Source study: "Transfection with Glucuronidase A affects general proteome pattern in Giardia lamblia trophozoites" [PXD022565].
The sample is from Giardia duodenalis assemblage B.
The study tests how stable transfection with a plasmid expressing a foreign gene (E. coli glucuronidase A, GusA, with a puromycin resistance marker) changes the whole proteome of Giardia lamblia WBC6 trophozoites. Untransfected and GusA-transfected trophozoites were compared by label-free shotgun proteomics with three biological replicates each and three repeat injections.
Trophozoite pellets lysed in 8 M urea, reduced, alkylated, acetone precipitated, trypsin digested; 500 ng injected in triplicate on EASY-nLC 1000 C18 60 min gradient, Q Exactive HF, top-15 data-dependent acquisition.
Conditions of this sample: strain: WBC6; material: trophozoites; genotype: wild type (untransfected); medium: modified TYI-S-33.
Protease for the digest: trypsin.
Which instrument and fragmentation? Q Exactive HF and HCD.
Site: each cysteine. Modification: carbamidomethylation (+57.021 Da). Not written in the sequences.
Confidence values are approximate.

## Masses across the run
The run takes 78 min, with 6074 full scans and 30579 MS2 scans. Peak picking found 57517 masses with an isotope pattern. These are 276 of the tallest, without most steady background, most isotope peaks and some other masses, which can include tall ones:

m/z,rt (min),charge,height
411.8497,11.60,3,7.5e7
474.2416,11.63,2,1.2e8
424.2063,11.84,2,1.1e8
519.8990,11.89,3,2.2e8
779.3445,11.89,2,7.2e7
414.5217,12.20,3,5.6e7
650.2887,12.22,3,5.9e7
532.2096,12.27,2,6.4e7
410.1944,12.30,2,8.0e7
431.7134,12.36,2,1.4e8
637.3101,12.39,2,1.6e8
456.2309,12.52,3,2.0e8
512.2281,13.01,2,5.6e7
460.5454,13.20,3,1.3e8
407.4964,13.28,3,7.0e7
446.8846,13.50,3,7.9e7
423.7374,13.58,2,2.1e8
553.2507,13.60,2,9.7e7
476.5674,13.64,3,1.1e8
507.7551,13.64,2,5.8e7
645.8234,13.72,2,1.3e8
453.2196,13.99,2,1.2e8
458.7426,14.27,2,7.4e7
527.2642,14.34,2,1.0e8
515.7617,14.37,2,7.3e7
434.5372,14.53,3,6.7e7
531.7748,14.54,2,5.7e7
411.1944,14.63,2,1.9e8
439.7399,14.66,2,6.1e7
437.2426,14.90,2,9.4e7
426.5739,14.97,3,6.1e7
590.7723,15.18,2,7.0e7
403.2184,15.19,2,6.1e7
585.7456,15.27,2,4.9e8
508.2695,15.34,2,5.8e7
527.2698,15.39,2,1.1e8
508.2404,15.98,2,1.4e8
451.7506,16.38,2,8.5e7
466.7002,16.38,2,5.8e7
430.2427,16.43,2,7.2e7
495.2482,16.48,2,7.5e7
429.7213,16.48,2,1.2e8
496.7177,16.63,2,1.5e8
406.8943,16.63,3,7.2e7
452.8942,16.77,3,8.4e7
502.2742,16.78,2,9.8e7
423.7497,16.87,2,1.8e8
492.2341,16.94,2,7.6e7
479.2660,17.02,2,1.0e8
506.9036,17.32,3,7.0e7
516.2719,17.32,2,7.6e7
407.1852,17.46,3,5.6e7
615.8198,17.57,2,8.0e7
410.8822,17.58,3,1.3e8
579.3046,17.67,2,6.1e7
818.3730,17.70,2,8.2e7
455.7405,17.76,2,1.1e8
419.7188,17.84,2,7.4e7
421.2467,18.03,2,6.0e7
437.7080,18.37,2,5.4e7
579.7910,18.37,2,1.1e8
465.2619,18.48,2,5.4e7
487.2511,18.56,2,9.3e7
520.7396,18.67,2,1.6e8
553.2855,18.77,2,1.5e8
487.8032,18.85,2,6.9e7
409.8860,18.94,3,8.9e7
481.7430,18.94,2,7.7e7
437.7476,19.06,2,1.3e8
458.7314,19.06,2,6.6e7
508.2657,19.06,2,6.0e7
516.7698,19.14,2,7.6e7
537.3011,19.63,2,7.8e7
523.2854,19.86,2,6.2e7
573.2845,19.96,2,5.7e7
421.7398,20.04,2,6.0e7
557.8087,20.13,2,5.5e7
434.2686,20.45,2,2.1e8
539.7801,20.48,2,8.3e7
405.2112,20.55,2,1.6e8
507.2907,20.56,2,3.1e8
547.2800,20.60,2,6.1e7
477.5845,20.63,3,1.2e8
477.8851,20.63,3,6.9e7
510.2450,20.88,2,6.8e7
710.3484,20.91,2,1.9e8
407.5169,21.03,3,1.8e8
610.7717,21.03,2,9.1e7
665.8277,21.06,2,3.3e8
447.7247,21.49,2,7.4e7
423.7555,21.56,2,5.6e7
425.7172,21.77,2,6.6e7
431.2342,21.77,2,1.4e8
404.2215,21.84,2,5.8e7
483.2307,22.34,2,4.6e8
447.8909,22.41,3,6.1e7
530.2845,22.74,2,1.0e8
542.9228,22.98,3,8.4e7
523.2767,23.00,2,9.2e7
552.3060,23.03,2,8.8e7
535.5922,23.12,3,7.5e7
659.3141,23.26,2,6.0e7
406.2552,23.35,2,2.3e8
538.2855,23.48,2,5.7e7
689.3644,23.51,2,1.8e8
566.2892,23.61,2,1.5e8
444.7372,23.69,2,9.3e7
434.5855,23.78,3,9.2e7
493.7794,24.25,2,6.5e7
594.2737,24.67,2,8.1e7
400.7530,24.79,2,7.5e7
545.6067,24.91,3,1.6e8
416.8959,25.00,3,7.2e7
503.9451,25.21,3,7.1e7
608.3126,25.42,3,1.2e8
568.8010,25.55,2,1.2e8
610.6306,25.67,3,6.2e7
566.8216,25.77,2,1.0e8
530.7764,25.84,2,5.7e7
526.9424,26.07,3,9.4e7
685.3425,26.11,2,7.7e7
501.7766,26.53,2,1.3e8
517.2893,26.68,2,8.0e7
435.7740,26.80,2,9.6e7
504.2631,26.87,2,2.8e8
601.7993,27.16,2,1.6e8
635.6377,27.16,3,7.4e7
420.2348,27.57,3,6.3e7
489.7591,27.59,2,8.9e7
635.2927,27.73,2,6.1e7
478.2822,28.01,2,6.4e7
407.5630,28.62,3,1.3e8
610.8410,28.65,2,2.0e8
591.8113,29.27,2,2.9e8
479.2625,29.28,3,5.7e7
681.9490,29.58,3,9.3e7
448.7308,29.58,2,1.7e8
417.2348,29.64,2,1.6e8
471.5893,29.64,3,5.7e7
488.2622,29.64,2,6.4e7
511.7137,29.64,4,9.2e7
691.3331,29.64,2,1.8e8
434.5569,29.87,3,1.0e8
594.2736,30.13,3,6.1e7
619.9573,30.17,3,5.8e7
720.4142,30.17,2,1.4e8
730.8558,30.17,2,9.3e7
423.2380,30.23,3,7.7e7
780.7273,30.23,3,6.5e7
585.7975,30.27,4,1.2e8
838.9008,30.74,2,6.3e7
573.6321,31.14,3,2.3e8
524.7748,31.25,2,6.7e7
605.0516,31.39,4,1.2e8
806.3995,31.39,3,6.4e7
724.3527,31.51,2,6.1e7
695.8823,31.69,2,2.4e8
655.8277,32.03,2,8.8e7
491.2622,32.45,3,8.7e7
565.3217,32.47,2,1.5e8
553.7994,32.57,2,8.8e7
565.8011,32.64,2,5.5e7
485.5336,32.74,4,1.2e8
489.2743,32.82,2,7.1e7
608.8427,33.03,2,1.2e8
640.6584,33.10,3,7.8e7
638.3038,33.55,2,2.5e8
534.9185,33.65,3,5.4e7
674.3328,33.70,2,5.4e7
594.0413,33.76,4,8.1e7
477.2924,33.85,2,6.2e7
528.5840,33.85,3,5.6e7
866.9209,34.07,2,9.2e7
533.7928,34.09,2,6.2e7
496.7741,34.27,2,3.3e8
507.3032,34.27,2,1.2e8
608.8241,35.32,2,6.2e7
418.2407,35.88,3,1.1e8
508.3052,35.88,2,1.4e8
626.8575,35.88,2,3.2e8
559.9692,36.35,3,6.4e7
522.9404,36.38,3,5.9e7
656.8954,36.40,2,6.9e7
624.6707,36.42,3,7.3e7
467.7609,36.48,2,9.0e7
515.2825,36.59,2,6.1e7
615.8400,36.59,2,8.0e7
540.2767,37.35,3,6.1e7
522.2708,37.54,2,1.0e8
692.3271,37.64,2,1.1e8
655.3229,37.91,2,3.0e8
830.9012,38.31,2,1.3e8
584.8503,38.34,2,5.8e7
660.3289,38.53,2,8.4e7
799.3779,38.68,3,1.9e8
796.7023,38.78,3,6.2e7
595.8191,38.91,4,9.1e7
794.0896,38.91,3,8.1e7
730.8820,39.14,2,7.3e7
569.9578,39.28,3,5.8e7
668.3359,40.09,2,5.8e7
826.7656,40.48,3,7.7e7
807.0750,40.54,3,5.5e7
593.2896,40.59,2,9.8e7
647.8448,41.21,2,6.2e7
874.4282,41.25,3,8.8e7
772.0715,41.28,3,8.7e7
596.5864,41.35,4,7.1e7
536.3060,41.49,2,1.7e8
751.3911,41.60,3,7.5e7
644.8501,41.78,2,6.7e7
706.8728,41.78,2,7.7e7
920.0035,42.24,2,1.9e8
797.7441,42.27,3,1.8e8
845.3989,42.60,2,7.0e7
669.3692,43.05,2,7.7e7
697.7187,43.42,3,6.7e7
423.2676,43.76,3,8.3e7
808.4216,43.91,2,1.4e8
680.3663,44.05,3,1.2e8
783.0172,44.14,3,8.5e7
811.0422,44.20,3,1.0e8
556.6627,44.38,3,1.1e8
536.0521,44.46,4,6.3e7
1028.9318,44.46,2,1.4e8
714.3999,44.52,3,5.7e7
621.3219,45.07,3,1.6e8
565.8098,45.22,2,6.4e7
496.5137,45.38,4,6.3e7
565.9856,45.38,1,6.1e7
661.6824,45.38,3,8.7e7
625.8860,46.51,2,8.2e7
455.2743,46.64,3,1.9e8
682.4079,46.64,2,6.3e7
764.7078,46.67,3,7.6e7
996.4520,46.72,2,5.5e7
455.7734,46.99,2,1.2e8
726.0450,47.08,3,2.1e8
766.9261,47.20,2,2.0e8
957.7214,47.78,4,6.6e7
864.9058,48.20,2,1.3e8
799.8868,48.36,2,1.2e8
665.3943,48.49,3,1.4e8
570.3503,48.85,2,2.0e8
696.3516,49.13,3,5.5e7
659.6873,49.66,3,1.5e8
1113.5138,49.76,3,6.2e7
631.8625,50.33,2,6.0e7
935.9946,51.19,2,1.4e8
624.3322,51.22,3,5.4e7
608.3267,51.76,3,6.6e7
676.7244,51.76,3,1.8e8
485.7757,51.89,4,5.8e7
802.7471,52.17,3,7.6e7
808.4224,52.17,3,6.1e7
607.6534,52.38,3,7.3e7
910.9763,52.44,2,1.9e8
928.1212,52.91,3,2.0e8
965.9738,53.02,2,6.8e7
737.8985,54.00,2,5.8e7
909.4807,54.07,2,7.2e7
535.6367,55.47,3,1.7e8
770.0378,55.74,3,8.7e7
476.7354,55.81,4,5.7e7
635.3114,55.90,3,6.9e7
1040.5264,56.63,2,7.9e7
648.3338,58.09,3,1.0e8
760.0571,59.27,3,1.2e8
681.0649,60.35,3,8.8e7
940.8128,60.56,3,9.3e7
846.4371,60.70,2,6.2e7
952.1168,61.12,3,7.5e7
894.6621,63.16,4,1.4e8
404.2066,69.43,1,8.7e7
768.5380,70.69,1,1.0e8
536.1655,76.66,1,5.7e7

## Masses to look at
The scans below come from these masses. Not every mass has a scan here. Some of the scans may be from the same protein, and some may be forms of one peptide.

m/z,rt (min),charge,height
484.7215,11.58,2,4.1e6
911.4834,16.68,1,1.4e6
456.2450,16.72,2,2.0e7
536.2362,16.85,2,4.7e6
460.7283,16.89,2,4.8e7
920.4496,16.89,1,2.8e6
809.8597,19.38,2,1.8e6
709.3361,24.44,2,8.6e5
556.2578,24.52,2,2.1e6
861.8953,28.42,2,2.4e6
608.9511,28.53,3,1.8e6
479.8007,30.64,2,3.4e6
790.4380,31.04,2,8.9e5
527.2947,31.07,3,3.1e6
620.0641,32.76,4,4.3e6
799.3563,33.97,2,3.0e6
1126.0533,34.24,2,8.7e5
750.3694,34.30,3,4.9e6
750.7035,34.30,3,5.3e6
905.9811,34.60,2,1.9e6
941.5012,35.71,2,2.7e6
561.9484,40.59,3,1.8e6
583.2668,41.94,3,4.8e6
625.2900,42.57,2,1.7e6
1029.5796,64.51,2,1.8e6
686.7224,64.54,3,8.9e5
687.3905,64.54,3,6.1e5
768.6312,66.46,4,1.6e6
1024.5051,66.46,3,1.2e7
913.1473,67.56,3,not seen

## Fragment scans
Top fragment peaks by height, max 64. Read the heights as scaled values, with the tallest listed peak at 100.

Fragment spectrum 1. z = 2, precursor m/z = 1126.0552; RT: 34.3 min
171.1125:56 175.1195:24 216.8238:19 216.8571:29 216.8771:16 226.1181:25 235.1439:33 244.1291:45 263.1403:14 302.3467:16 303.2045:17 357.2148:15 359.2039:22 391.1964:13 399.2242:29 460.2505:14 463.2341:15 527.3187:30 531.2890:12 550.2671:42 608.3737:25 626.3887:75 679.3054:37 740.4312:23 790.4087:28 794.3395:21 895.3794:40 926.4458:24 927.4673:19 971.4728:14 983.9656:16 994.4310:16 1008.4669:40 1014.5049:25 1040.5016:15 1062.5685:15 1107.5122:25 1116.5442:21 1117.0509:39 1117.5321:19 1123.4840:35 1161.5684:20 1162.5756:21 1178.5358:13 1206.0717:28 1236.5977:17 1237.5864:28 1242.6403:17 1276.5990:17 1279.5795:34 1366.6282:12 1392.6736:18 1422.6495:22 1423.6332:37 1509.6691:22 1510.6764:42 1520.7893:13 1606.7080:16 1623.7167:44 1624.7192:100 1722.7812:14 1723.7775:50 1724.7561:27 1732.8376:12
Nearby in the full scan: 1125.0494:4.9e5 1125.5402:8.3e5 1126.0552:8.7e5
Explained peaks:
b2 171.1125
y3 303.2045
internal LDK 357.2148
b4 399.2242
y4 463.2341
b5 527.3187
y5 550.2671
b6-18 608.3737
b6 626.3887
y6 679.3054
b7 740.4312
y7 794.3395
y8 895.3794
y9 1008.4669
prec-17^2+ 1116.5442
prec-17^2+ 13C 1117.0509
y10 1123.4840
y11 1236.5977
y13 1422.6495
y14 1509.6691
y14 13C 1510.6764
y15-17 1606.7080
y15 1623.7167
y15 13C 1624.7192
y16 1722.7812
y16 13C 1723.7775
What it could be: {"AVLDKVNSGEIDITDESCGVK via the M+2 peak": "leaning", "AVLDKVN[Deamidated]SGEIDITDESCGVK via the M+1 peak": "doubtful"}
Either deamidation, or the instrument picked a heavier isotope.
Protein: Rab2a/ P-loop containing nucleoside triphosphate hydrolase superfamily protein (QR46_4030, A0A132NPN4)

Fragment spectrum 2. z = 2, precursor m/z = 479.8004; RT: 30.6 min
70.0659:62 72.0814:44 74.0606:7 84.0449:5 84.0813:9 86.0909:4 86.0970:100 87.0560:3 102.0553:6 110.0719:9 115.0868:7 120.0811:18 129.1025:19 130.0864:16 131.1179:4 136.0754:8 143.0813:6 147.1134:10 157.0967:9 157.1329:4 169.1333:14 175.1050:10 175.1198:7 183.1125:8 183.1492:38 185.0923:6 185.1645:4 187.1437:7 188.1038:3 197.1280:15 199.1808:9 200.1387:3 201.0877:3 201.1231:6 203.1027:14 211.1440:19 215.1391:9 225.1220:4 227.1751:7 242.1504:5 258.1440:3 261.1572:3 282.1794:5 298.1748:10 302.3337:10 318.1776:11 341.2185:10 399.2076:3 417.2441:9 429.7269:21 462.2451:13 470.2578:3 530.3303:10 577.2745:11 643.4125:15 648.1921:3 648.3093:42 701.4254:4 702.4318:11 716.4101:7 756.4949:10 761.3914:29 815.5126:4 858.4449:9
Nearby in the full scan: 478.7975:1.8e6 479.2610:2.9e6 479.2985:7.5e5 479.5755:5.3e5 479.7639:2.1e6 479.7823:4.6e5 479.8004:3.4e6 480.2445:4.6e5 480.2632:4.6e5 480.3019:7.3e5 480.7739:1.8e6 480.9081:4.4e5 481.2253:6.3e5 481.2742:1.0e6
Explained peaks:
imm V 72.0814
a1 74.0606
imm K-17 84.0813
imm L/I 86.0970
imm N 87.0560
y1-18 129.1025
y1-17 130.0864
y1 147.1134
a2 175.1050
b2-18 185.0923
b2 203.1027
y2 261.1572
b3-18 298.1748
y3 318.1776
y4 417.2441
y5 530.3303
y6 643.4125
y7 756.4949
What it could be: {"TTILLVGNK": "confident"}
Protein: Rab2a/ P-loop containing nucleoside triphosphate hydrolase superfamily protein (QR46_4030, A0A132NPN4)
Further peaks fit a co-eluting peptide: VPLADTWR (2+, m/z 479.26): y1 175.1198, b2 197.1280, y3 462.2451, y4 577.2745, y5 648.3093, y6 761.3914, y7 858.4449

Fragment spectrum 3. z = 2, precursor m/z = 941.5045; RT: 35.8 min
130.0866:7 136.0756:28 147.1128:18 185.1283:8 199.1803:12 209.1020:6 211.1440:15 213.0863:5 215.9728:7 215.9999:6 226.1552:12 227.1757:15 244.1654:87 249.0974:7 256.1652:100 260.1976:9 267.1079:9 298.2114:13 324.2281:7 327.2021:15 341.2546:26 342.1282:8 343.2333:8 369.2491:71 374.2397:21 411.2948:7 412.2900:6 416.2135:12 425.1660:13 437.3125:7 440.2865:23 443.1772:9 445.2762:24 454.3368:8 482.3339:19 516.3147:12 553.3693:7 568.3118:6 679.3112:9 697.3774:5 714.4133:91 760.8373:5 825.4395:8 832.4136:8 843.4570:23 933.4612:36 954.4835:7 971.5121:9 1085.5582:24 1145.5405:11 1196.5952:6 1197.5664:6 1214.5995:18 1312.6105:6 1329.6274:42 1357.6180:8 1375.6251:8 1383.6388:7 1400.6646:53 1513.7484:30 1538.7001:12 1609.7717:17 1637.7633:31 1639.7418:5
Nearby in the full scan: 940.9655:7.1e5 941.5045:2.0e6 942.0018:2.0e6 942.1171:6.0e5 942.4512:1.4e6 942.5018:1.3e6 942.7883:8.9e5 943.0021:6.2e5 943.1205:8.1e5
Explained peaks:
y1-17 130.0866
y1 147.1128
internal AI 185.1283
internal II-28 199.1803
internal II 227.1757
b3 256.1652
y2 260.1976
internal AII 298.2114
a4 341.2546
b4 369.2491
y3 374.2397
internal AIIL 411.2948
y4 445.2762
a5 454.3368
b5 482.3339
y5 516.3147
b6 553.3693
internal PTAANL 568.3118
y7 714.4133
y8-18 825.4395
y8 843.4570
y9-17 954.4835
y9 971.5121
y10 1085.5582
y11-18 1196.5952
y11-17 1197.5664
y11 1214.5995
y12-17 1312.6105
y12 1329.6274
y13-17 1383.6388
y13 1400.6646
y14 1513.7484
What it could be: {"AAIILADENQEPTAANLK": "confident"}
Protein: LSU ribosomal protein L12AE/P1B (QR46_0344, A0A132NZY7)

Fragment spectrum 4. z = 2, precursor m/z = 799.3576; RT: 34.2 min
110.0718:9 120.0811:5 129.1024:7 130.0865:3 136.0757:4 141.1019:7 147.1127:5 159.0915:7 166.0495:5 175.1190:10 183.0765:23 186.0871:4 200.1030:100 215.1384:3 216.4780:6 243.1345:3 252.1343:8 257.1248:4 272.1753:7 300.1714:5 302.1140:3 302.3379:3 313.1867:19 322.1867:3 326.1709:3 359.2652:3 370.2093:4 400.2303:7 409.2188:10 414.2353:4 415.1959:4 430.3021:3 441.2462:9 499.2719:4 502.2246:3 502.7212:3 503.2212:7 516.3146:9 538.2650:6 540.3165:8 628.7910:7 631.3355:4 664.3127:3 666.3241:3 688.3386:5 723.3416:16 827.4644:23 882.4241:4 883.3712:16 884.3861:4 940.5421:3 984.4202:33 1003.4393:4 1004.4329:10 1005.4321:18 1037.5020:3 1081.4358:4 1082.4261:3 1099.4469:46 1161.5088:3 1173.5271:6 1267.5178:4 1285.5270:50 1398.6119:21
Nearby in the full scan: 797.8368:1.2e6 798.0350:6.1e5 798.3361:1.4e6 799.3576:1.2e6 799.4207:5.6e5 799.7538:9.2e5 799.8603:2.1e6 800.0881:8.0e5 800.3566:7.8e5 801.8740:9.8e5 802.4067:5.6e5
Explained peaks:
imm F 120.0811
imm W 159.0915
y1 175.1190
b2-17 183.0765
internal GQ 186.0871
b2 200.1030
internal IW-28 272.1753
internal IW 300.1714
internal WD 302.1140
b3 313.1867
y2 322.1867
y3 409.2188
internal IWD 415.1959
y4 538.2650
y5 666.3241
y6 723.3416
y7 883.3712
y8 984.4202
y9-18 1081.4358
y9-17 1082.4261
y9 1099.4469
y10-18 1267.5178
y10 1285.5270
y11 1398.6119
What it could be: {"AQIWDTCGQESFR": "confident"}
Protein: Rab2a/ P-loop containing nucleoside triphosphate hydrolase superfamily protein (QR46_4030, A0A132NPN4)

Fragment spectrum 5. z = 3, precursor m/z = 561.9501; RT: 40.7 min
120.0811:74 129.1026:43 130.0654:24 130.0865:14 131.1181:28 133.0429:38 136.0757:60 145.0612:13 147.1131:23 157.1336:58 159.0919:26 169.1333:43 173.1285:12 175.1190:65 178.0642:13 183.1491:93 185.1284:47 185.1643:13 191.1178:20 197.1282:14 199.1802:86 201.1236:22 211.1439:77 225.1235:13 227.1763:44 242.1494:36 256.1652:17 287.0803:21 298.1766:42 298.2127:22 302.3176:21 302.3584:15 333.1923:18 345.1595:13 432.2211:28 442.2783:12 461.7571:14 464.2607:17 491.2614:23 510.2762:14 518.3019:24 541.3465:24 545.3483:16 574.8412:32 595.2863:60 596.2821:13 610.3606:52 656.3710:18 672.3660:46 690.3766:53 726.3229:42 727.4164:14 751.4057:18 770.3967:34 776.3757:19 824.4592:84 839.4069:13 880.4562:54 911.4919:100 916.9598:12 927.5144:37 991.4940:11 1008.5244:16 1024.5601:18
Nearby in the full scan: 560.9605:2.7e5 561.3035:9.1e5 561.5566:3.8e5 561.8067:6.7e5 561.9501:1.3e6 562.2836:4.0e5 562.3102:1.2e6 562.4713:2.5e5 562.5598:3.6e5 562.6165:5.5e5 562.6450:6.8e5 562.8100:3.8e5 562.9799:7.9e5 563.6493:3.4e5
Explained peaks:
imm C(cam) 133.0429
imm Y 136.0757
b2 145.0612
y1 175.1190
b3-18 287.0803
y7^2+ 461.7571
y8^2+ 518.3019
y4 545.3483
y9^2+ 574.8412
y10^2+ 610.3606
y11^2+ 690.3766
y12^2+ 770.3967
What it could be: {"GSCCALLVYDITRR": "confident"}
Protein: Rab2a/ P-loop containing nucleoside triphosphate hydrolase superfamily protein (QR46_4030, A0A132NPN4)

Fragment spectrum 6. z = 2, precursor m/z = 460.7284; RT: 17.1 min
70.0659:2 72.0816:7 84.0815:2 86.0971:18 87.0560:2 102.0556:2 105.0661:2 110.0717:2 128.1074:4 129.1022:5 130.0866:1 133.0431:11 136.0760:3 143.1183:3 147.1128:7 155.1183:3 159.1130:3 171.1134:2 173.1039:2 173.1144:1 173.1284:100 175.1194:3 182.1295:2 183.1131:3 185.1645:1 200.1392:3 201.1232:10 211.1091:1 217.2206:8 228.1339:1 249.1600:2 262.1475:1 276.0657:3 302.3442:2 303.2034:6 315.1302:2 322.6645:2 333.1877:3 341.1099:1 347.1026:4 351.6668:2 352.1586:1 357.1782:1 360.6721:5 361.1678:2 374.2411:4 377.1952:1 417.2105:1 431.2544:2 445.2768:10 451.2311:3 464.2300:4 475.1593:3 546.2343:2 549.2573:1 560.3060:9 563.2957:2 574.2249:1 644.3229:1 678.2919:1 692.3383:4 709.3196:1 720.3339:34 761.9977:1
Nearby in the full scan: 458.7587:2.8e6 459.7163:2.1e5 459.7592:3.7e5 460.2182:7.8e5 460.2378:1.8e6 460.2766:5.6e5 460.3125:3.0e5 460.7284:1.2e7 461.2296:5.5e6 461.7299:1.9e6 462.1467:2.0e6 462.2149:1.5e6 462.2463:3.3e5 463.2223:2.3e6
Explained peaks:
imm V 72.0816
imm K-17 84.0815
imm L/I 86.0971
y1-18 129.1022
y1-17 130.0866
imm C(cam) 133.0431
y1 147.1128
a2 173.1284
b2-18 183.1131
b2 201.1232
internal AGV 228.1339
internal CD 276.0657
y3 303.2034
internal DAAG 315.1302
internal CDA 347.1026
y7-18^2+ 351.6668
y7-17^2+ 352.1586
y7^2+ 360.6721
y4 374.2411
y8^2+ 417.2105
y5 445.2768
y6 560.3060
y7 720.3339
What it could be: {"SICDAAGVK": "confident"}
Protein: LSU ribosomal protein L12AE/P1B (QR46_0344, A0A132NZY7)

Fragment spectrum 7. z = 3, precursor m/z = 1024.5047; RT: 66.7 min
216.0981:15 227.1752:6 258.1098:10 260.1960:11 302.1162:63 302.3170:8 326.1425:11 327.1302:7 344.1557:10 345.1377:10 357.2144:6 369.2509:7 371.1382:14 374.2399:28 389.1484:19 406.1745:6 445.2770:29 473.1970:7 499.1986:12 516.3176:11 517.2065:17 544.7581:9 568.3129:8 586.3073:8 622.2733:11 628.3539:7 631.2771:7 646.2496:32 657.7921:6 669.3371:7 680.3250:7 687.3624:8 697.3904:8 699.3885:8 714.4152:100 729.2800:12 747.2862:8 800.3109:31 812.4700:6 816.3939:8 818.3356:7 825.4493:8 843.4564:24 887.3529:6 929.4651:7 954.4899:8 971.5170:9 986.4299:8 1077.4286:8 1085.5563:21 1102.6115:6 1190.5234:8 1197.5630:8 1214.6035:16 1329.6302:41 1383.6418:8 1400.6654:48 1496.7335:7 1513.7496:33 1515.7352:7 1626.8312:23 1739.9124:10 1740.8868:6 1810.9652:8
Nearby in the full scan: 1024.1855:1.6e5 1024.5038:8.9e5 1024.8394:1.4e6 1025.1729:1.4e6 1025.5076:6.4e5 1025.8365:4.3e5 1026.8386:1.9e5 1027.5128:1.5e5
Relative to scan 3, this peptide measures about 1189.50 Da heavier. Shared peaks include that scan's y7, y8, y9, y10, y11, y12, y13 and y14.
Explained peaks:
internal QS 216.0981
internal II 227.1752
internal QE 258.1098
y2 260.1960
b2 302.1162
internal SQE-18 327.1302
internal QSQ 344.1557
internal SQE 345.1377
y3-17 357.2144
internal LAAI 369.2509
b3-18 371.1382
y3 374.2399
b3 389.1484
y4 445.2770
internal QSQE 473.1970
b4-18 499.1986
y5 516.3176
b4 517.2065
internal PTAANL 568.3129
b5 646.2496
y7-17 697.3904
y7 714.4152
b6-18 729.2800
b7 818.3356
y8-18 825.4493
y8 843.4564
y9-17 954.4899
y9 971.5170
b9 1077.4286
y10 1085.5563
b10 1190.5234
y11-17 1197.5630
y11 1214.6035
y12 1329.6302
y13-17 1383.6418
y13 1400.6654
y14-17 1496.7335
y14 1513.7496
y15 1626.8312
y16 1739.9124
y17 1810.9652
What it could be: {"[Acetyl]-MQSQETACVLAAIILADENQEPTAANLK": "confident"}
Protein: LSU ribosomal protein L12AE/P1B (QR46_0344, A0A132NZY7)

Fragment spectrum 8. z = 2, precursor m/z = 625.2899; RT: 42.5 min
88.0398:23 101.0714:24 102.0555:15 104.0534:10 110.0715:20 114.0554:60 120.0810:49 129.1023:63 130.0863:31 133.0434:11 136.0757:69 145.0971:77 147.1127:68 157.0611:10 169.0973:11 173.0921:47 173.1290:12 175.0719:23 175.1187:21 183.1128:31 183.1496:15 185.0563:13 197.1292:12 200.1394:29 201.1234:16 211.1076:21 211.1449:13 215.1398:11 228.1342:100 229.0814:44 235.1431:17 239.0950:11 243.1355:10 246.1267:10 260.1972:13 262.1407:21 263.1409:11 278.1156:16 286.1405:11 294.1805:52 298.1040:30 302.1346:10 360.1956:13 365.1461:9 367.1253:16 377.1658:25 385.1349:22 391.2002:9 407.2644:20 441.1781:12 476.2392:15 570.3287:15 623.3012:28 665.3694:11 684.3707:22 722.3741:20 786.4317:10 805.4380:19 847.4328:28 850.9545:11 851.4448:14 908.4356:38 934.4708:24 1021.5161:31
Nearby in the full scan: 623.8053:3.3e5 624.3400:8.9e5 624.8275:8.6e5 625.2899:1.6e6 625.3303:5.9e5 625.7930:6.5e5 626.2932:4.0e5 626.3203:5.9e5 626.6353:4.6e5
Explained peaks:
imm D 88.0398
b1 114.0554
imm F 120.0810
y1-18 129.1023
y1-17 130.0863
imm Y 136.0757
y1 147.1127
b2 229.0814
y2 294.1805
b3-18 298.1040
internal SYN 365.1461
b4-18 385.1349
internal NYL 391.2002
y3 407.2644
internal YNY 441.1781
y4 570.3287
y5 684.3707
y6 847.4328
y7 934.4708
What it could be: {"[Acetyl]-ADSSYNYLFK": "confident"}
Protein: Rab2a/ P-loop containing nucleoside triphosphate hydrolase superfamily protein (QR46_4030, A0A132NPN4)

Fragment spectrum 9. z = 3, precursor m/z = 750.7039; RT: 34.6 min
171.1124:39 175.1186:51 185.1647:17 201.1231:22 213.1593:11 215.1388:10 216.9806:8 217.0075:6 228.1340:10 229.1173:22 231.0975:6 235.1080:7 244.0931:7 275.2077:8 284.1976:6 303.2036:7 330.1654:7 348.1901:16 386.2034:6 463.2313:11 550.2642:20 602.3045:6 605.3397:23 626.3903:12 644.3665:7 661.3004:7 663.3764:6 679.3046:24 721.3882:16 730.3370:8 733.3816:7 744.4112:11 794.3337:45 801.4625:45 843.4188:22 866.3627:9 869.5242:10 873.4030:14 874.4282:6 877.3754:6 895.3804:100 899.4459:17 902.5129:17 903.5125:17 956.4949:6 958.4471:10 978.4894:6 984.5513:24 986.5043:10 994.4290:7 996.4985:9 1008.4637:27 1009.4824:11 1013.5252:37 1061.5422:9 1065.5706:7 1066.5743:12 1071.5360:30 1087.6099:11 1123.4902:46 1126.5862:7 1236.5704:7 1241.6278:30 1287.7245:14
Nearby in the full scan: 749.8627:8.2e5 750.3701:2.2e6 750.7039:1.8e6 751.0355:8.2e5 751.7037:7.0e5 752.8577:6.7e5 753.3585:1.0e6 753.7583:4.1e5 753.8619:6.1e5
Explained peaks:
b2 171.1124
internal VL-28 185.1647
internal LD-28 201.1231
internal VL 213.1593
internal IT 215.1388
internal LD 229.1173
b3 284.1976
y3 303.2036
internal DIT 330.1654
y4 463.2313
y5 550.2642
b6 626.3903
y6-18 661.3004
y6 679.3046
y7 794.3337
y8-18 877.3754
y8 895.3804
b10-17 996.4985
y9 1008.4637
b10 1013.5252
y10 1123.4902
y11 1236.5704
b12 1241.6278
What it could be: {"AVLDKVNSGEIDITDESCGVK via the M+1 peak": "confident"}
Protein: Rab2a/ P-loop containing nucleoside triphosphate hydrolase superfamily protein (QR46_4030, A0A132NPN4)

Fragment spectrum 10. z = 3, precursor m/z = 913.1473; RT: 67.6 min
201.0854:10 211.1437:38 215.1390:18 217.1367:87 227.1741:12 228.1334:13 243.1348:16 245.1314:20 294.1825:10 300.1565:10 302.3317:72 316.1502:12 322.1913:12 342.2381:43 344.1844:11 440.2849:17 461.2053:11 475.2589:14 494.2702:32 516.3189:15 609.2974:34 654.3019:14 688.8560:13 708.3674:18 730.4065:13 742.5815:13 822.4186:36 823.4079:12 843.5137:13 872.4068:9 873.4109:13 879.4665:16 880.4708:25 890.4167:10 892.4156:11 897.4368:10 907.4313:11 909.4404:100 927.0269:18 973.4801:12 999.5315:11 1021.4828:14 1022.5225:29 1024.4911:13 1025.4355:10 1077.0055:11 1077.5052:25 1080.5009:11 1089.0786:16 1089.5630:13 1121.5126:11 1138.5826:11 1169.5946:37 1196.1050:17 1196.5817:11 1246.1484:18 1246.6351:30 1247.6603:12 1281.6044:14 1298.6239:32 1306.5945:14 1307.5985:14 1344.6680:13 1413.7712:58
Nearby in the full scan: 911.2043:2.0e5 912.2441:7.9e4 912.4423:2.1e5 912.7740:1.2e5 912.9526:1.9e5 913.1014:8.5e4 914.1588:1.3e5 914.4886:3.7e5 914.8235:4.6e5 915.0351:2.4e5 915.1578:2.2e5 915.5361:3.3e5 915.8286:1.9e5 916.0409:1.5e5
Explained peaks:
a2 217.1367
b2 245.1314
b4 461.2053
y4 516.3189
y6 730.4065
y16^2+ 927.0269
y21^2+ 1246.1484
y12 1413.7712
What it could be: {"MITDVCYPTLKPLSSWIVDLIDR via the M+2 peak": "leaning"}

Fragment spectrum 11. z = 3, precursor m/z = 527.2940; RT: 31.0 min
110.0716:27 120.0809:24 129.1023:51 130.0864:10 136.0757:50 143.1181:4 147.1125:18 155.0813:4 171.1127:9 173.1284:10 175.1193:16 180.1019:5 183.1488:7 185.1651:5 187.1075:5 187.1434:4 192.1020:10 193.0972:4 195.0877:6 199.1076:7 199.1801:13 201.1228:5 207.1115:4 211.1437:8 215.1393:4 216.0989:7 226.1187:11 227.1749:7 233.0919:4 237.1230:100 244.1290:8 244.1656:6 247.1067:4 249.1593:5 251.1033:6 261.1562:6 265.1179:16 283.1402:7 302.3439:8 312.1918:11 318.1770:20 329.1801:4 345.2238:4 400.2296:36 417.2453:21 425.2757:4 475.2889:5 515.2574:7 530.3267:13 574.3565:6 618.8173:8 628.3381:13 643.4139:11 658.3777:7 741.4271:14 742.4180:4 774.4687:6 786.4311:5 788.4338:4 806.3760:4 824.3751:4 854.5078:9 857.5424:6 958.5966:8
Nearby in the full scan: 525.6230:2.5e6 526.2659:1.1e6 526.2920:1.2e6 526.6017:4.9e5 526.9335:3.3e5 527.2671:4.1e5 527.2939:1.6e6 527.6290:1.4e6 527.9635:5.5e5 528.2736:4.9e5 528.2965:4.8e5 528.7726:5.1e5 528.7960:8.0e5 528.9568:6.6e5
Compared with scan 2, this peptide measures about 621.27 Da heavier. Recurring here: scan 2's y1, y2, y3, y4, y5 and y6. Moved by the same mass: that scan's b2 to 824.3751 (b8 here).
Explained peaks:
y1-18 129.1023
y1-17 130.0864
imm Y 136.0757
y1 147.1125
internal TI-28 187.1434
internal IL-28 199.1801
internal TI 215.1393
internal IL 227.1749
a2 237.1230
y2-17 244.1290
b2-18 247.1067
y2 261.1562
b2 265.1179
y3 318.1770
y4 417.2453
y5 530.3267
y6 643.4139
y13^2+ 658.3777
b8-18 806.3760
b8 824.3751
y8 857.5424
y9 958.5966
What it could be: {"TYGGDKTTILLVGNK": "confident"}
Protein: Rab2a/ P-loop containing nucleoside triphosphate hydrolase superfamily protein (QR46_4030, A0A132NPN4)

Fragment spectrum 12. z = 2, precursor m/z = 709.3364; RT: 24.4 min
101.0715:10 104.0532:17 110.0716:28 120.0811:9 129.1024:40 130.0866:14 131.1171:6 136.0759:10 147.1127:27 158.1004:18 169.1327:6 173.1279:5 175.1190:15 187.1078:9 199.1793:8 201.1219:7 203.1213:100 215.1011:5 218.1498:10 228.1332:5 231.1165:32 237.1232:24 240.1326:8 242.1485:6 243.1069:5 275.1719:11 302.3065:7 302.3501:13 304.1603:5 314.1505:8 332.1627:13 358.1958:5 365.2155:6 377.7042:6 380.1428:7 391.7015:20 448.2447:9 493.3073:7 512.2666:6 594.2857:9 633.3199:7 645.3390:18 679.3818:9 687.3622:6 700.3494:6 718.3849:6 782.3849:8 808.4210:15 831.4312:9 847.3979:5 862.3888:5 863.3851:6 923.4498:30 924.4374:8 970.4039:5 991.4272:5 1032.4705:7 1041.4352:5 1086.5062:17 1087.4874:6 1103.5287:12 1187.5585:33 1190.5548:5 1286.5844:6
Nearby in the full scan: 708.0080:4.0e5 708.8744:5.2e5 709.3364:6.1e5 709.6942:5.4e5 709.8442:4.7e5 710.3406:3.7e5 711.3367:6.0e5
Explained peaks:
imm M 104.0532
imm F 120.0811
y1-18 129.1024
y1-17 130.0866
imm Y 136.0759
y1 147.1127
y2-17 201.1219
a2 203.1213
y2 218.1498
b2 231.1165
b3-18 314.1505
b3 332.1627
y3 365.2155
internal TYD 380.1428
y4 493.3073
y10^2+ 594.2857
y6 679.3818
y7 808.4210
y8 923.4498
y9 1086.5062
y10 1187.5585
What it could be: {"MVTYDEGEKFAK": "confident"}
Protein: Rab2a/ P-loop containing nucleoside triphosphate hydrolase superfamily protein (QR46_4030, A0A132NPN4)

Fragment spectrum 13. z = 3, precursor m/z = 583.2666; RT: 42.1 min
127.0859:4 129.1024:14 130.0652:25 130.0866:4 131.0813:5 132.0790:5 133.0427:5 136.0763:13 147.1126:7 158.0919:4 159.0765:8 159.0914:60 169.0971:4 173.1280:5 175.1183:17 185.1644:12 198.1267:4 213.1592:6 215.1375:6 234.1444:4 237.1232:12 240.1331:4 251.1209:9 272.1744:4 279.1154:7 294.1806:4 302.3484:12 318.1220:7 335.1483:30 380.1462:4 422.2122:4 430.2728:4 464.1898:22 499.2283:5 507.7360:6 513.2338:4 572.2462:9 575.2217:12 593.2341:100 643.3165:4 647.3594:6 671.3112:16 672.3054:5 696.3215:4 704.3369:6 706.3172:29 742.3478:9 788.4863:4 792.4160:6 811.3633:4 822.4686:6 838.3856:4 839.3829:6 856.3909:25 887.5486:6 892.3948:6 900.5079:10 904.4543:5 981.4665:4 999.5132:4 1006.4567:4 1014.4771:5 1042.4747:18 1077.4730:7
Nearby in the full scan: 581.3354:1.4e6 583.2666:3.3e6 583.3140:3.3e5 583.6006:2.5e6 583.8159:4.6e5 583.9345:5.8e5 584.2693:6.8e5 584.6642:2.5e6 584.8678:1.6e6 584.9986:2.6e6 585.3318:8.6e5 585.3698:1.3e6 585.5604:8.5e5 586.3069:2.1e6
Explained peaks:
a2 131.0813
imm C(cam) 133.0427
y1-17 158.0919
b2 159.0765
imm W 159.0914
y1 175.1183
y2-17 318.1220
y2 335.1483
internal HVAN 422.2122
y3 464.1898
b5 572.2462
y4-18 575.2217
y4 593.2341
a6 643.3165
b6 671.3112
y5 706.3172
b7 742.3478
b8-18 838.3856
b8 856.3909
y6 892.3948
a9 1014.4771
b9 1042.4747
y8 1077.4730
What it could be: {"ASFEHVANWLEECR": "confident"}
Protein: Rab2a/ P-loop containing nucleoside triphosphate hydrolase superfamily protein (QR46_4030, A0A132NPN4)

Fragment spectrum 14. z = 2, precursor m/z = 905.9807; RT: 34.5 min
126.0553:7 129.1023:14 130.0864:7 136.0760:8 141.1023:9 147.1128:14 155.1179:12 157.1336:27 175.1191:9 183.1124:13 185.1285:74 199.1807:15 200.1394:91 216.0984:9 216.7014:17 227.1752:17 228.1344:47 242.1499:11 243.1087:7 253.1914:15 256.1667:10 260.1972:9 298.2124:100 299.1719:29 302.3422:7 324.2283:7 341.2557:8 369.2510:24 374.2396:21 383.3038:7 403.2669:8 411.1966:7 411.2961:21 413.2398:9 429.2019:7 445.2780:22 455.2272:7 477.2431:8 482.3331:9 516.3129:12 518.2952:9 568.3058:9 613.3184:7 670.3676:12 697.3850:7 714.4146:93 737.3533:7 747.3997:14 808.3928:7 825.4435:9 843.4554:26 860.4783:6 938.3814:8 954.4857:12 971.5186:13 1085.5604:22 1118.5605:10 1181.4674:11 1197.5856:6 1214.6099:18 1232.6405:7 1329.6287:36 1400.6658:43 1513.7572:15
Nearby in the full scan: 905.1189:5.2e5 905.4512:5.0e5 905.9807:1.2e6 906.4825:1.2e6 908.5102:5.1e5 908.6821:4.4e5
Against scan 3, this peptide measures about 71.05 Da lighter. Recurring here: scan 3's y7, y8, y9, y10, y11, y12, y13 and y14. Moved by the same mass: scan 3's b5 to 411.2961 (b4 here), b6 to 482.3331 (b5 here).
Explained peaks:
y1-18 129.1023
y1-17 130.0864
y1 147.1128
a2 157.1336
b2 185.1285
internal II-28 199.1807
internal NL-28 200.1394
internal II 227.1752
internal NL 228.1344
internal NQ 243.1087
y2 260.1972
b3 298.2124
internal ANL 299.1719
y3 374.2396
a4 383.3038
b4 411.2961
internal ILAD 413.2398
y4 445.2780
internal PTAAN 455.2272
b5 482.3331
y5 516.3129
internal PTAANL 568.3058
y7-17 697.3850
y7 714.4146
y8-18 825.4435
y8 843.4554
y9-17 954.4857
y9 971.5186
y10 1085.5604
y11-17 1197.5856
y11 1214.6099
y12 1329.6287
y13 1400.6658
y14 1513.7572
What it could be: {"AIILADENQEPTAANLK": "confident"}
Protein: LSU ribosomal protein L12AE/P1B (QR46_0344, A0A132NZY7)

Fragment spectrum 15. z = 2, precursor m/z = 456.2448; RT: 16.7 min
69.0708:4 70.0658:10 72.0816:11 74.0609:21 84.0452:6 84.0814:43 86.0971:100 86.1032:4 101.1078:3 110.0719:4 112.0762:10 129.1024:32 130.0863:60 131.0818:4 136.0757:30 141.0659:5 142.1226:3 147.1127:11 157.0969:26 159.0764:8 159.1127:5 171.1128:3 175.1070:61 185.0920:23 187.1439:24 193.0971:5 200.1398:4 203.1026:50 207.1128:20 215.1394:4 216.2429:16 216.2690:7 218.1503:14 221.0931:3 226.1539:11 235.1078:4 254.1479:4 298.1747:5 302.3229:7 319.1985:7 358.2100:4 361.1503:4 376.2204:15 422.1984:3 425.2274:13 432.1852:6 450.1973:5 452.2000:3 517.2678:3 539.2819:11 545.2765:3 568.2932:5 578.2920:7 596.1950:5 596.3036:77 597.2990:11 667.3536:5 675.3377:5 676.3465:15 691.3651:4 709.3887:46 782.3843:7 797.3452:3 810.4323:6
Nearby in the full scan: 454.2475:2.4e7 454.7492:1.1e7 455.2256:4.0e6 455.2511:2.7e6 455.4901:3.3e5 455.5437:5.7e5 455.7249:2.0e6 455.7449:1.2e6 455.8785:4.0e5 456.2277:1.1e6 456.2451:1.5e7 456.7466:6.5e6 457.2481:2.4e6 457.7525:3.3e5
Explained peaks:
a1 74.0609
imm K-17 84.0814
imm L/I 86.0971
imm K 101.1078
y1-18 129.1024
y1-17 130.0863
internal GT-28 131.0818
imm Y 136.0757
internal GT-18 141.0659
y1 147.1127
internal GT 159.0764
internal IG 171.1128
a2 175.1070
b2-18 185.0920
internal TI-28 187.1439
internal GY-28 193.0971
y2-18 200.1398
b2 203.1026
internal TI 215.1394
y2 218.1503
internal GY 221.0931
b3-18 298.1747
y3 319.1985
y4-18 358.2100
y4 376.2204
y5 539.2819
y6-18 578.2920
y6 596.3036
y7 709.3887
y8 810.4323
What it could be: {"TTIGYGTAK": "confident"}

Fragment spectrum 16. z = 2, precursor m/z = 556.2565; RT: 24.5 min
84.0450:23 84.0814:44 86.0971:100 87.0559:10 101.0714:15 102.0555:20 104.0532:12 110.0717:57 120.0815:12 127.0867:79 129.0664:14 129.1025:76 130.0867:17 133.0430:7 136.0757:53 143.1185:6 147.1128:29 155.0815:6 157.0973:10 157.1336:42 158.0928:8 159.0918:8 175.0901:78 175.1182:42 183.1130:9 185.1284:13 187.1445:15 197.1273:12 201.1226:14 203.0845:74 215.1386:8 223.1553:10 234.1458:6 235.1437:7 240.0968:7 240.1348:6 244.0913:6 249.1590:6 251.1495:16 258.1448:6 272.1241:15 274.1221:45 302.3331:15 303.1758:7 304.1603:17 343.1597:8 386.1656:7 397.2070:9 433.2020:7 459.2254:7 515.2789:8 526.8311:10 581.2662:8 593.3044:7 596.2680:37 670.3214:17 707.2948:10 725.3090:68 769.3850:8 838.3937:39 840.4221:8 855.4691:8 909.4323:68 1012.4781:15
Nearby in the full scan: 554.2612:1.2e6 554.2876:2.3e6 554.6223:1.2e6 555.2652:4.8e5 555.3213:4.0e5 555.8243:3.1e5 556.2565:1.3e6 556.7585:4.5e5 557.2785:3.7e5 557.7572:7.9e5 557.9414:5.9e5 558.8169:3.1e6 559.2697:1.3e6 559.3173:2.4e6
Explained peaks:
imm E-18 84.0450
imm L/I 86.0971
imm E 102.0555
imm M 104.0532
imm Y 136.0757
internal AI-28 157.1336
y1-17 158.0928
a2 175.0901
y1 175.1182
internal AI 185.1284
b2 203.0845
b3 274.1221
y2 304.1603
y3 433.2020
y4 596.2680
y5-18 707.2948
y5 725.3090
y6 838.3937
y7 909.4323
What it could be: {"AMAIEYEER": "confident"}
Further peaks fit a co-eluting peptide: VGDAVCIYSK (2+, m/z 556.28): y1 147.1128, b2 157.0973, y2 234.1458, b3 272.1241, b4 343.1597, y3 397.2070, y5 670.3214, y6 769.3850, y7 840.4221, y9 1012.4781

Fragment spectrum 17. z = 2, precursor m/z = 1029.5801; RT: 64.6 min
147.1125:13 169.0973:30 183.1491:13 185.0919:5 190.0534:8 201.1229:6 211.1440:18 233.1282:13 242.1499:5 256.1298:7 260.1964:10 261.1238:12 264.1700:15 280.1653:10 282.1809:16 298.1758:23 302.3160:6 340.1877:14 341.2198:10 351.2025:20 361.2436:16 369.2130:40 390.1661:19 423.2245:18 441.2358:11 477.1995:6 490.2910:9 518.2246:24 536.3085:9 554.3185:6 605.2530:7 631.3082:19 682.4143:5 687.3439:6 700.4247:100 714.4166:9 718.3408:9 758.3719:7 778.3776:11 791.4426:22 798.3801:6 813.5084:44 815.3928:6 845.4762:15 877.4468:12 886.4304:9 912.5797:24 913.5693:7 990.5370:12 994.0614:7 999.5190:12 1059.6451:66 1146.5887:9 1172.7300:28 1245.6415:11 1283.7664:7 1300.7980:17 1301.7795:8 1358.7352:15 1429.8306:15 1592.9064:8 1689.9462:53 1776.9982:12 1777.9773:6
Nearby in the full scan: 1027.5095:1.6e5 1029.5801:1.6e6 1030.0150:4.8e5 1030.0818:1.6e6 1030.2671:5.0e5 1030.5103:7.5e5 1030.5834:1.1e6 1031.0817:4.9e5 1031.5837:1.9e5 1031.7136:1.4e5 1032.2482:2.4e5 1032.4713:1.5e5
Explained peaks:
y1 147.1125
b2 169.0973
internal PL-28 183.1491
internal SP 185.0919
internal LS 201.1229
internal PL 211.1440
internal PY-28 233.1282
internal QI 242.1499
y2 260.1964
internal PY 261.1238
b3-18 264.1700
internal PLS-18 280.1653
b3 282.1809
internal PLS 298.1758
internal PLE 340.1877
a4 341.2198
b4-18 351.2025
y3 361.2436
b4 369.2130
internal PYE 390.1661
internal PLET 441.2358
internal SPYE 477.1995
y4 490.2910
internal PYEQ 518.2246
internal PLETI 554.3185
internal PYEQI 631.3082
y6-18 682.4143
y6 700.4247
b7 758.3719
internal PYEQIF 778.3776
y7 813.5084
y14^2+ 845.4762
b8 886.4304
y8 912.5797
y17^2+ 994.0614
b9 999.5190
y9 1059.6451
b10 1146.5887
y10 1172.7300
b11 1245.6415
y11-17 1283.7664
y11 1300.7980
b12 1358.7352
y12 1429.8306
y13 1592.9064
y14 1689.9462
What it could be: {"APLSPYEQIFVLPLETIK": "confident"}

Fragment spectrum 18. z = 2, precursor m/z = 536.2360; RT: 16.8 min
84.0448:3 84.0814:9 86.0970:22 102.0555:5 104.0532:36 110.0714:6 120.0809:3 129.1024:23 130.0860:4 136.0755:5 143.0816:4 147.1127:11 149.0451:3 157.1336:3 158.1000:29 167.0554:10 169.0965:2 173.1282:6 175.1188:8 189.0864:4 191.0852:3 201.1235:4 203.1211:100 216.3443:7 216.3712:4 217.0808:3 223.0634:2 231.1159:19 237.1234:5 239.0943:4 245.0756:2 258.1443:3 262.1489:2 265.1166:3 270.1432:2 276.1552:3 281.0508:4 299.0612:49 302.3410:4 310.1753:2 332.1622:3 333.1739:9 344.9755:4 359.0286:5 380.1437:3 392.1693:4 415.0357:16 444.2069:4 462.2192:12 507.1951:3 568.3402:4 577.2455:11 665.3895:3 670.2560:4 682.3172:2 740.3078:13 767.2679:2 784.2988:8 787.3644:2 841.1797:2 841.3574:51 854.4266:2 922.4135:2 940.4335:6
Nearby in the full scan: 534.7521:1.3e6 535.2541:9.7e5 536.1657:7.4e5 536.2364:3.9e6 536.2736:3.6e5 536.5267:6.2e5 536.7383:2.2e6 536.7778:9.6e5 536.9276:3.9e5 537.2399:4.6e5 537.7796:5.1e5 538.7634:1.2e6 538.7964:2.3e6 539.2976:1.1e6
Compared with scan 12, this peptide measures about 346.20 Da lighter. The peaks in common include scan 12's b2, b3 and y1. Moved by the same mass: that scan's y6 to 333.1739 (y3 here), y7 to 462.2192 (y4 here), y8 to 577.2455 (y5 here), y9 to 740.3078 (y6 here), y10 to 841.3574 (y7 here).
Explained peaks:
imm E-18 84.0448
imm K-17 84.0814
imm E 102.0555
imm M 104.0532
y1-18 129.1024
y1-17 130.0860
imm Y 136.0755
y1 147.1127
internal VT-28 173.1282
internal VT 201.1235
a2 203.1211
internal DE-28 217.0808
b2 231.1159
internal TY-28 237.1234
internal DE 245.0756
y2-18 258.1443
internal TY 265.1166
y2 276.1552
b3 332.1622
y3 333.1739
internal TYD 380.1437
y4-18 444.2069
y4 462.2192
y5 577.2455
y6 740.3078
y7 841.3574
y8-18 922.4135
y8 940.4335
What it could be: {"MVTYDEGEK": "confident"}
Protein: Rab2a/ P-loop containing nucleoside triphosphate hydrolase superfamily protein (QR46_4030, A0A132NPN4)
Further peaks fit a co-eluting peptide: SSINYDGCR (2+, m/z 536.23): y1 175.1188, y3 392.1693, y4 507.1951, y5 670.2560, y6 784.2988

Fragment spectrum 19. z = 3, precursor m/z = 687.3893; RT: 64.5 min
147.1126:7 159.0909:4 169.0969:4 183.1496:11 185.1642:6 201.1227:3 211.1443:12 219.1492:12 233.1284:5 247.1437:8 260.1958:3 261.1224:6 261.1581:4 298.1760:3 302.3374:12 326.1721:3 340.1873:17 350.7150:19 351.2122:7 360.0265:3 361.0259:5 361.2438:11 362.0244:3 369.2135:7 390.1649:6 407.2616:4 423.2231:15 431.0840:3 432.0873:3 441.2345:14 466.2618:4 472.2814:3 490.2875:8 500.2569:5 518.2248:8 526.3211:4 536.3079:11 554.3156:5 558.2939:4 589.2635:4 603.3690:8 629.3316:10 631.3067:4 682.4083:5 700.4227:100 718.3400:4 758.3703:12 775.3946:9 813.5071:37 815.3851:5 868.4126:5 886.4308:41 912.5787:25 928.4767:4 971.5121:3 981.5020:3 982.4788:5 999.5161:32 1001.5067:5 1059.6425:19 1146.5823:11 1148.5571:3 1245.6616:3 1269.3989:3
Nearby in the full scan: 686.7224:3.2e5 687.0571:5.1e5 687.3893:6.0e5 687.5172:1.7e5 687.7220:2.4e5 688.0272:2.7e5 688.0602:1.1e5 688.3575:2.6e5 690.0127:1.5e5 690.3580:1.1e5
Explained peaks:
y1 147.1126
b2 169.0969
internal PL-28 183.1496
internal LS 201.1227
internal PL 211.1443
internal FV-28 219.1492
internal PY-28 233.1284
internal FV 247.1437
y2 260.1958
internal PY 261.1224
internal IF 261.1581
internal PLS 298.1760
internal PLE 340.1873
y6^2+ 350.7150
y3 361.2438
b4 369.2135
internal PYE 390.1649
y7^2+ 407.2616
internal PLET 441.2345
b5 466.2618
y4-18 472.2814
y4 490.2875
internal PYEQ 518.2248
internal PLETI 554.3156
internal PLSPY 558.2939
y5 603.3690
b6 629.3316
internal PYEQI 631.3067
y6-18 682.4083
y6 700.4227
b7 758.3703
y7 813.5071
b8-18 868.4126
b8 886.4308
y8 912.5787
a9 971.5121
b9-18 981.5020
b9-17 982.4788
b9 999.5161
y9 1059.6425
b10 1146.5823
b11 1245.6616
What it could be: {"APLSPYEQIFVLPLETIK via the M+2 peak": "confident"}

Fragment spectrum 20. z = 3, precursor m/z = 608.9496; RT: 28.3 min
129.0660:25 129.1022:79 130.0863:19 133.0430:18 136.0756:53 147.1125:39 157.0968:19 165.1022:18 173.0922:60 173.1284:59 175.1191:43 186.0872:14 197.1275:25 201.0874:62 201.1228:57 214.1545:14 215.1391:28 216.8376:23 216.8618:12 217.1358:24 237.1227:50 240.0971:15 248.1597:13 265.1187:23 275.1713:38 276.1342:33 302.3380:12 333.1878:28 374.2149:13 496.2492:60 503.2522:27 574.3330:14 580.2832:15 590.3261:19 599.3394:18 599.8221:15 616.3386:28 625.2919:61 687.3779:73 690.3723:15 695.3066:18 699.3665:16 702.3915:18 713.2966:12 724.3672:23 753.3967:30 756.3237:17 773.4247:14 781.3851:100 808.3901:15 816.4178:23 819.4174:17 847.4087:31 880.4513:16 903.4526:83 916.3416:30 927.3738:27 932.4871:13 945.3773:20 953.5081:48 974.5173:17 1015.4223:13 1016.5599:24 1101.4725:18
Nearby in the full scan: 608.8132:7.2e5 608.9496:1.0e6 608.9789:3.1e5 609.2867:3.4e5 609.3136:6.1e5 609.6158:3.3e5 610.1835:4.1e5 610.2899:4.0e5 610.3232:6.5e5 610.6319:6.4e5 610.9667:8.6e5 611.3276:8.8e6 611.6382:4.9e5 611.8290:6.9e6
Explained peaks:
imm Y 136.0756
y1 175.1191
b2 276.1342
y3 333.1878
y4 496.2492
y5 625.2919
b6 713.2966
y6 724.3672
y7 781.3851
y8 880.4513
b8-18 927.3738
b8 945.3773
b10 1101.4725
What it could be: {"FQNAHDMTVGVEYGTR": "confident"}
Protein: Rab2a/ P-loop containing nucleoside triphosphate hydrolase superfamily protein (QR46_4030, A0A132NPN4)

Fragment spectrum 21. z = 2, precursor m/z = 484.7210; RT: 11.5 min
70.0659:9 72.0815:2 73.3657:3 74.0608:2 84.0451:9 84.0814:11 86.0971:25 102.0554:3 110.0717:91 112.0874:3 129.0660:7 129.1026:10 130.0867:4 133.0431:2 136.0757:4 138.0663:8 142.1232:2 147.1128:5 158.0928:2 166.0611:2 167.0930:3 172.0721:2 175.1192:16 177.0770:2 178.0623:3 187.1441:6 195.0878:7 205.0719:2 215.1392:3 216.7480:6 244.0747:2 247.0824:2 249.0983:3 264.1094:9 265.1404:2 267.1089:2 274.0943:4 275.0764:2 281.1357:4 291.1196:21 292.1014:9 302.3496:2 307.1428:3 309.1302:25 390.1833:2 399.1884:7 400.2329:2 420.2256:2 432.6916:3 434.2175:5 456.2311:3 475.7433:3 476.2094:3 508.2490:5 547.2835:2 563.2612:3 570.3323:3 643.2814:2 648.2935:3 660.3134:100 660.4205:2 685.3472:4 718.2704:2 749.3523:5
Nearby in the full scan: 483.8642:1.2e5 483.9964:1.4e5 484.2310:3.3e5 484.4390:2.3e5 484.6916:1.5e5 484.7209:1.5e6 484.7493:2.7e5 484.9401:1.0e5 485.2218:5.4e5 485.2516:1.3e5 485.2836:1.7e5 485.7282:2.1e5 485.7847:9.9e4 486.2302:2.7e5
Explained peaks:
imm P 70.0659
imm V 72.0815
imm E-18 84.0451
imm E 102.0554
imm H 110.0717
imm R-17 112.0874
imm C(cam) 133.0431
y1-17 158.0928
internal GH-28 167.0930
b2 172.0721
y1 175.1192
internal GH 195.0878
a3 281.1357
b3-18 291.1196
b3-17 292.1014
b3 309.1302
y6-18^2+ 390.1833
y6^2+ 399.1884
y3 434.2175
prec-17^2+ 476.2094
y4 563.2612
y5-17 643.2814
y5 660.3134
What it could be: {"NGHPECVR": "confident"}

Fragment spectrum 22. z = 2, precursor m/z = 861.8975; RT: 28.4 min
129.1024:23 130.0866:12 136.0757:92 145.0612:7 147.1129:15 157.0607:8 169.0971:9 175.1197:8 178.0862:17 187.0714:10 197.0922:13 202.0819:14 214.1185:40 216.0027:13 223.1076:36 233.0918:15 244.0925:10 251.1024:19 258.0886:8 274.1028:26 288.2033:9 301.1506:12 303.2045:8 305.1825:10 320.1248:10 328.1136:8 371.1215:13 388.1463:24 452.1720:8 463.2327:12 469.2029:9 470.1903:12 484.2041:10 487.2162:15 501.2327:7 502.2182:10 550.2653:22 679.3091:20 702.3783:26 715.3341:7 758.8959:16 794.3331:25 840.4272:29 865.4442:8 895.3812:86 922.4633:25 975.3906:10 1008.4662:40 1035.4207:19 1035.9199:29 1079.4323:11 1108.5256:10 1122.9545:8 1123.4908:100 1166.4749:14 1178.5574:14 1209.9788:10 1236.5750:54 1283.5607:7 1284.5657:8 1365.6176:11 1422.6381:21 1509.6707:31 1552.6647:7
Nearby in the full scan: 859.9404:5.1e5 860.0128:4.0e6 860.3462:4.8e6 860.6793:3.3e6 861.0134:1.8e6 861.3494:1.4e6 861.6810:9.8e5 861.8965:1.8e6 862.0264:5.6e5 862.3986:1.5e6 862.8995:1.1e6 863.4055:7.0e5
Explained peaks:
y1-18 129.1024
y1-17 130.0866
internal SG 145.0612
y1 147.1129
internal GE 187.0714
b2-17 197.0922
internal NS 202.0819
b2 214.1185
internal SGE 274.1028
b3 301.1506
y3 303.2045
internal NSGE 388.1463
y4 463.2327
b5-18 469.2029
b5-17 470.1903
b5 487.2162
y5 550.2653
y6 679.3091
y7 794.3331
y8 895.3812
y9 1008.4662
y10 1123.4908
y11 1236.5750
y12 1365.6176
y13 1422.6381
y14 1509.6707
What it could be: {"VNSGEIDITDESCGVK": "confident"}
Protein: Rab2a/ P-loop containing nucleoside triphosphate hydrolase superfamily protein (QR46_4030, A0A132NPN4)
Further peaks fit a co-eluting peptide: TKEEDAADDPDDGDGEGYGEVEIR (3+, m/z 861.36): y1 175.1197, y2 288.2033, y6 702.3783, y7 865.4442, y8 922.4633, b9 975.3906, y10 1108.5256

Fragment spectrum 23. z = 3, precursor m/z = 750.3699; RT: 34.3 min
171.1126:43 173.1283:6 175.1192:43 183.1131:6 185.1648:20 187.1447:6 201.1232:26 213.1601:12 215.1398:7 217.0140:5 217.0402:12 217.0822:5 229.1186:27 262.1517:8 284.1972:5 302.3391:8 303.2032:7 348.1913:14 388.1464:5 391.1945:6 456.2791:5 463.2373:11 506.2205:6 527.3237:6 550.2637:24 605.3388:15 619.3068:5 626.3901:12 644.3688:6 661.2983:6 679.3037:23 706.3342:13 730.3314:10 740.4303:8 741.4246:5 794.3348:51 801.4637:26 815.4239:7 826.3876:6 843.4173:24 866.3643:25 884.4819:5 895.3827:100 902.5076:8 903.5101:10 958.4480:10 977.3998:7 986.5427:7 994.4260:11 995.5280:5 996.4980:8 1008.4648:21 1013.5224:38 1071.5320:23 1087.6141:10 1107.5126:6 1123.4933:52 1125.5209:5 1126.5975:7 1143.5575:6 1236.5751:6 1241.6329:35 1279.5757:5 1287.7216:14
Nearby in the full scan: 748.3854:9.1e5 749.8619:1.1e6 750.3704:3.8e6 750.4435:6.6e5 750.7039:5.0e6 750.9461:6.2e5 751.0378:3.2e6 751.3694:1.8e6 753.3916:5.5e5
Against scan 22, this peptide measures about 526.31 Da heavier. Shared peaks include scan 22's y4, y5, y6, y7, y8, y9, y10 and y11. Shifted by that mass: scan 22's b2 to 740.4303 (b7 here), b5 to 1013.5224 (b10 here).
Explained peaks:
b2 171.1126
internal VL-28 185.1648
internal IT-28 187.1447
internal LD-28 201.1232
internal VL 213.1601
internal IT 215.1398
internal TD 217.0822
internal LD 229.1186
b3 284.1972
y3 303.2032
internal NSGE 388.1464
internal VLDK 456.2791
y4 463.2373
b5 527.3237
y5 550.2637
b6 626.3901
y6-18 661.2983
y6 679.3037
b7 740.4303
y7 794.3348
b9 884.4819
y8 895.3827
b10-18 995.5280
b10-17 996.4980
y9 1008.4648
b10 1013.5224
y10 1123.4933
b11 1126.5975
y11 1236.5751
b12 1241.6329
What it could be: {"AVLDKVNSGEIDITDESCGVK": "confident"}
Protein: Rab2a/ P-loop containing nucleoside triphosphate hydrolase superfamily protein (QR46_4030, A0A132NPN4)

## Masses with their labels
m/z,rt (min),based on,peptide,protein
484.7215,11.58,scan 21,NGHPECVR,-
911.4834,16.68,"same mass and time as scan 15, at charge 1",TTIGYGTAK,-
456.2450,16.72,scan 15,TTIGYGTAK,-
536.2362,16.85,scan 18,MVTYDEGEK,Rab2a/ P-loop containing nucleoside triphosphate hydrolase superfamily protein (A0A132NPN4)
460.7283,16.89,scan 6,SICDAAGVK,LSU ribosomal protein L12AE/P1B (A0A132NZY7)
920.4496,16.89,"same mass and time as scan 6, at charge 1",SICDAAGVK,LSU ribosomal protein L12AE/P1B (A0A132NZY7)
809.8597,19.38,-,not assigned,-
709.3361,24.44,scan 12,MVTYDEGEKFAK,Rab2a/ P-loop containing nucleoside triphosphate hydrolase superfamily protein (A0A132NPN4)
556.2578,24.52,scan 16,AMAIEYEER,-
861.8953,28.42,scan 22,VNSGEIDITDESCGVK,Rab2a/ P-loop containing nucleoside triphosphate hydrolase superfamily protein (A0A132NPN4)
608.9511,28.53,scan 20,FQNAHDMTVGVEYGTR,Rab2a/ P-loop containing nucleoside triphosphate hydrolase superfamily protein (A0A132NPN4)
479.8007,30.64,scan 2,TTILLVGNK,Rab2a/ P-loop containing nucleoside triphosphate hydrolase superfamily protein (A0A132NPN4)
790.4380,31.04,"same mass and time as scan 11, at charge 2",TYGGDKTTILLVGNK,Rab2a/ P-loop containing nucleoside triphosphate hydrolase superfamily protein (A0A132NPN4)
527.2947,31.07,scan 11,TYGGDKTTILLVGNK,Rab2a/ P-loop containing nucleoside triphosphate hydrolase superfamily protein (A0A132NPN4)
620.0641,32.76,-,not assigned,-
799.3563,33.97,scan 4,AQIWDTCGQESFR,Rab2a/ P-loop containing nucleoside triphosphate hydrolase superfamily protein (A0A132NPN4)
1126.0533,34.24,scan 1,AVLDKVNSGEIDITDESCGVK via the M+2 peak (uncertain),Rab2a/ P-loop containing nucleoside triphosphate hydrolase superfamily protein (A0A132NPN4)
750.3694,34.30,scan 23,AVLDKVNSGEIDITDESCGVK,Rab2a/ P-loop containing nucleoside triphosphate hydrolase superfamily protein (A0A132NPN4)
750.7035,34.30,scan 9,AVLDKVNSGEIDITDESCGVK via the M+1 peak,Rab2a/ P-loop containing nucleoside triphosphate hydrolase superfamily protein (A0A132NPN4)
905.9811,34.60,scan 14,AIILADENQEPTAANLK,LSU ribosomal protein L12AE/P1B (A0A132NZY7)
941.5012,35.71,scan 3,AAIILADENQEPTAANLK,LSU ribosomal protein L12AE/P1B (A0A132NZY7)
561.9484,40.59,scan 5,GSCCALLVYDITRR,Rab2a/ P-loop containing nucleoside triphosphate hydrolase superfamily protein (A0A132NPN4)
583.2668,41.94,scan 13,ASFEHVANWLEECR,Rab2a/ P-loop containing nucleoside triphosphate hydrolase superfamily protein (A0A132NPN4)
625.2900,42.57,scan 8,[Acetyl]-ADSSYNYLFK,Rab2a/ P-loop containing nucleoside triphosphate hydrolase superfamily protein (A0A132NPN4)
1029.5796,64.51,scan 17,APLSPYEQIFVLPLETIK,-
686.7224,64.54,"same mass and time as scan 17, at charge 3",APLSPYEQIFVLPLETIK,-
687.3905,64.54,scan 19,APLSPYEQIFVLPLETIK via the M+2 peak,-
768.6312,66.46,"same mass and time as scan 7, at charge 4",[Acetyl]-MQSQETACVLAAIILADENQEPTAANLK,LSU ribosomal protein L12AE/P1B (A0A132NZY7)
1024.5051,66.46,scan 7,[Acetyl]-MQSQETACVLAAIILADENQEPTAANLK,LSU ribosomal protein L12AE/P1B (A0A132NZY7)
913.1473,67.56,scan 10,MITDVCYPTLKPLSSWIVDLIDR via the M+2 peak (uncertain),-

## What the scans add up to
- Scans 1, 2, 4, 5, 8, 9, 11, 12, 13, 18, 20, 22 and 23: 11 peptides of Rab2a/ P-loop containing nucleoside triphosphate hydrolase superfamily protein (QR46_4030, A0A132NPN4). These scans cover residues 2-11, 34-49, 60-72, 81-123, 131-142 and 169-189 of its 214 residues.
- Scans 3, 6, 7 and 14: 4 peptides of LSU ribosomal protein L12AE/P1B (QR46_0344, A0A132NZY7). These scans cover residues 1-37 of its 118 residues.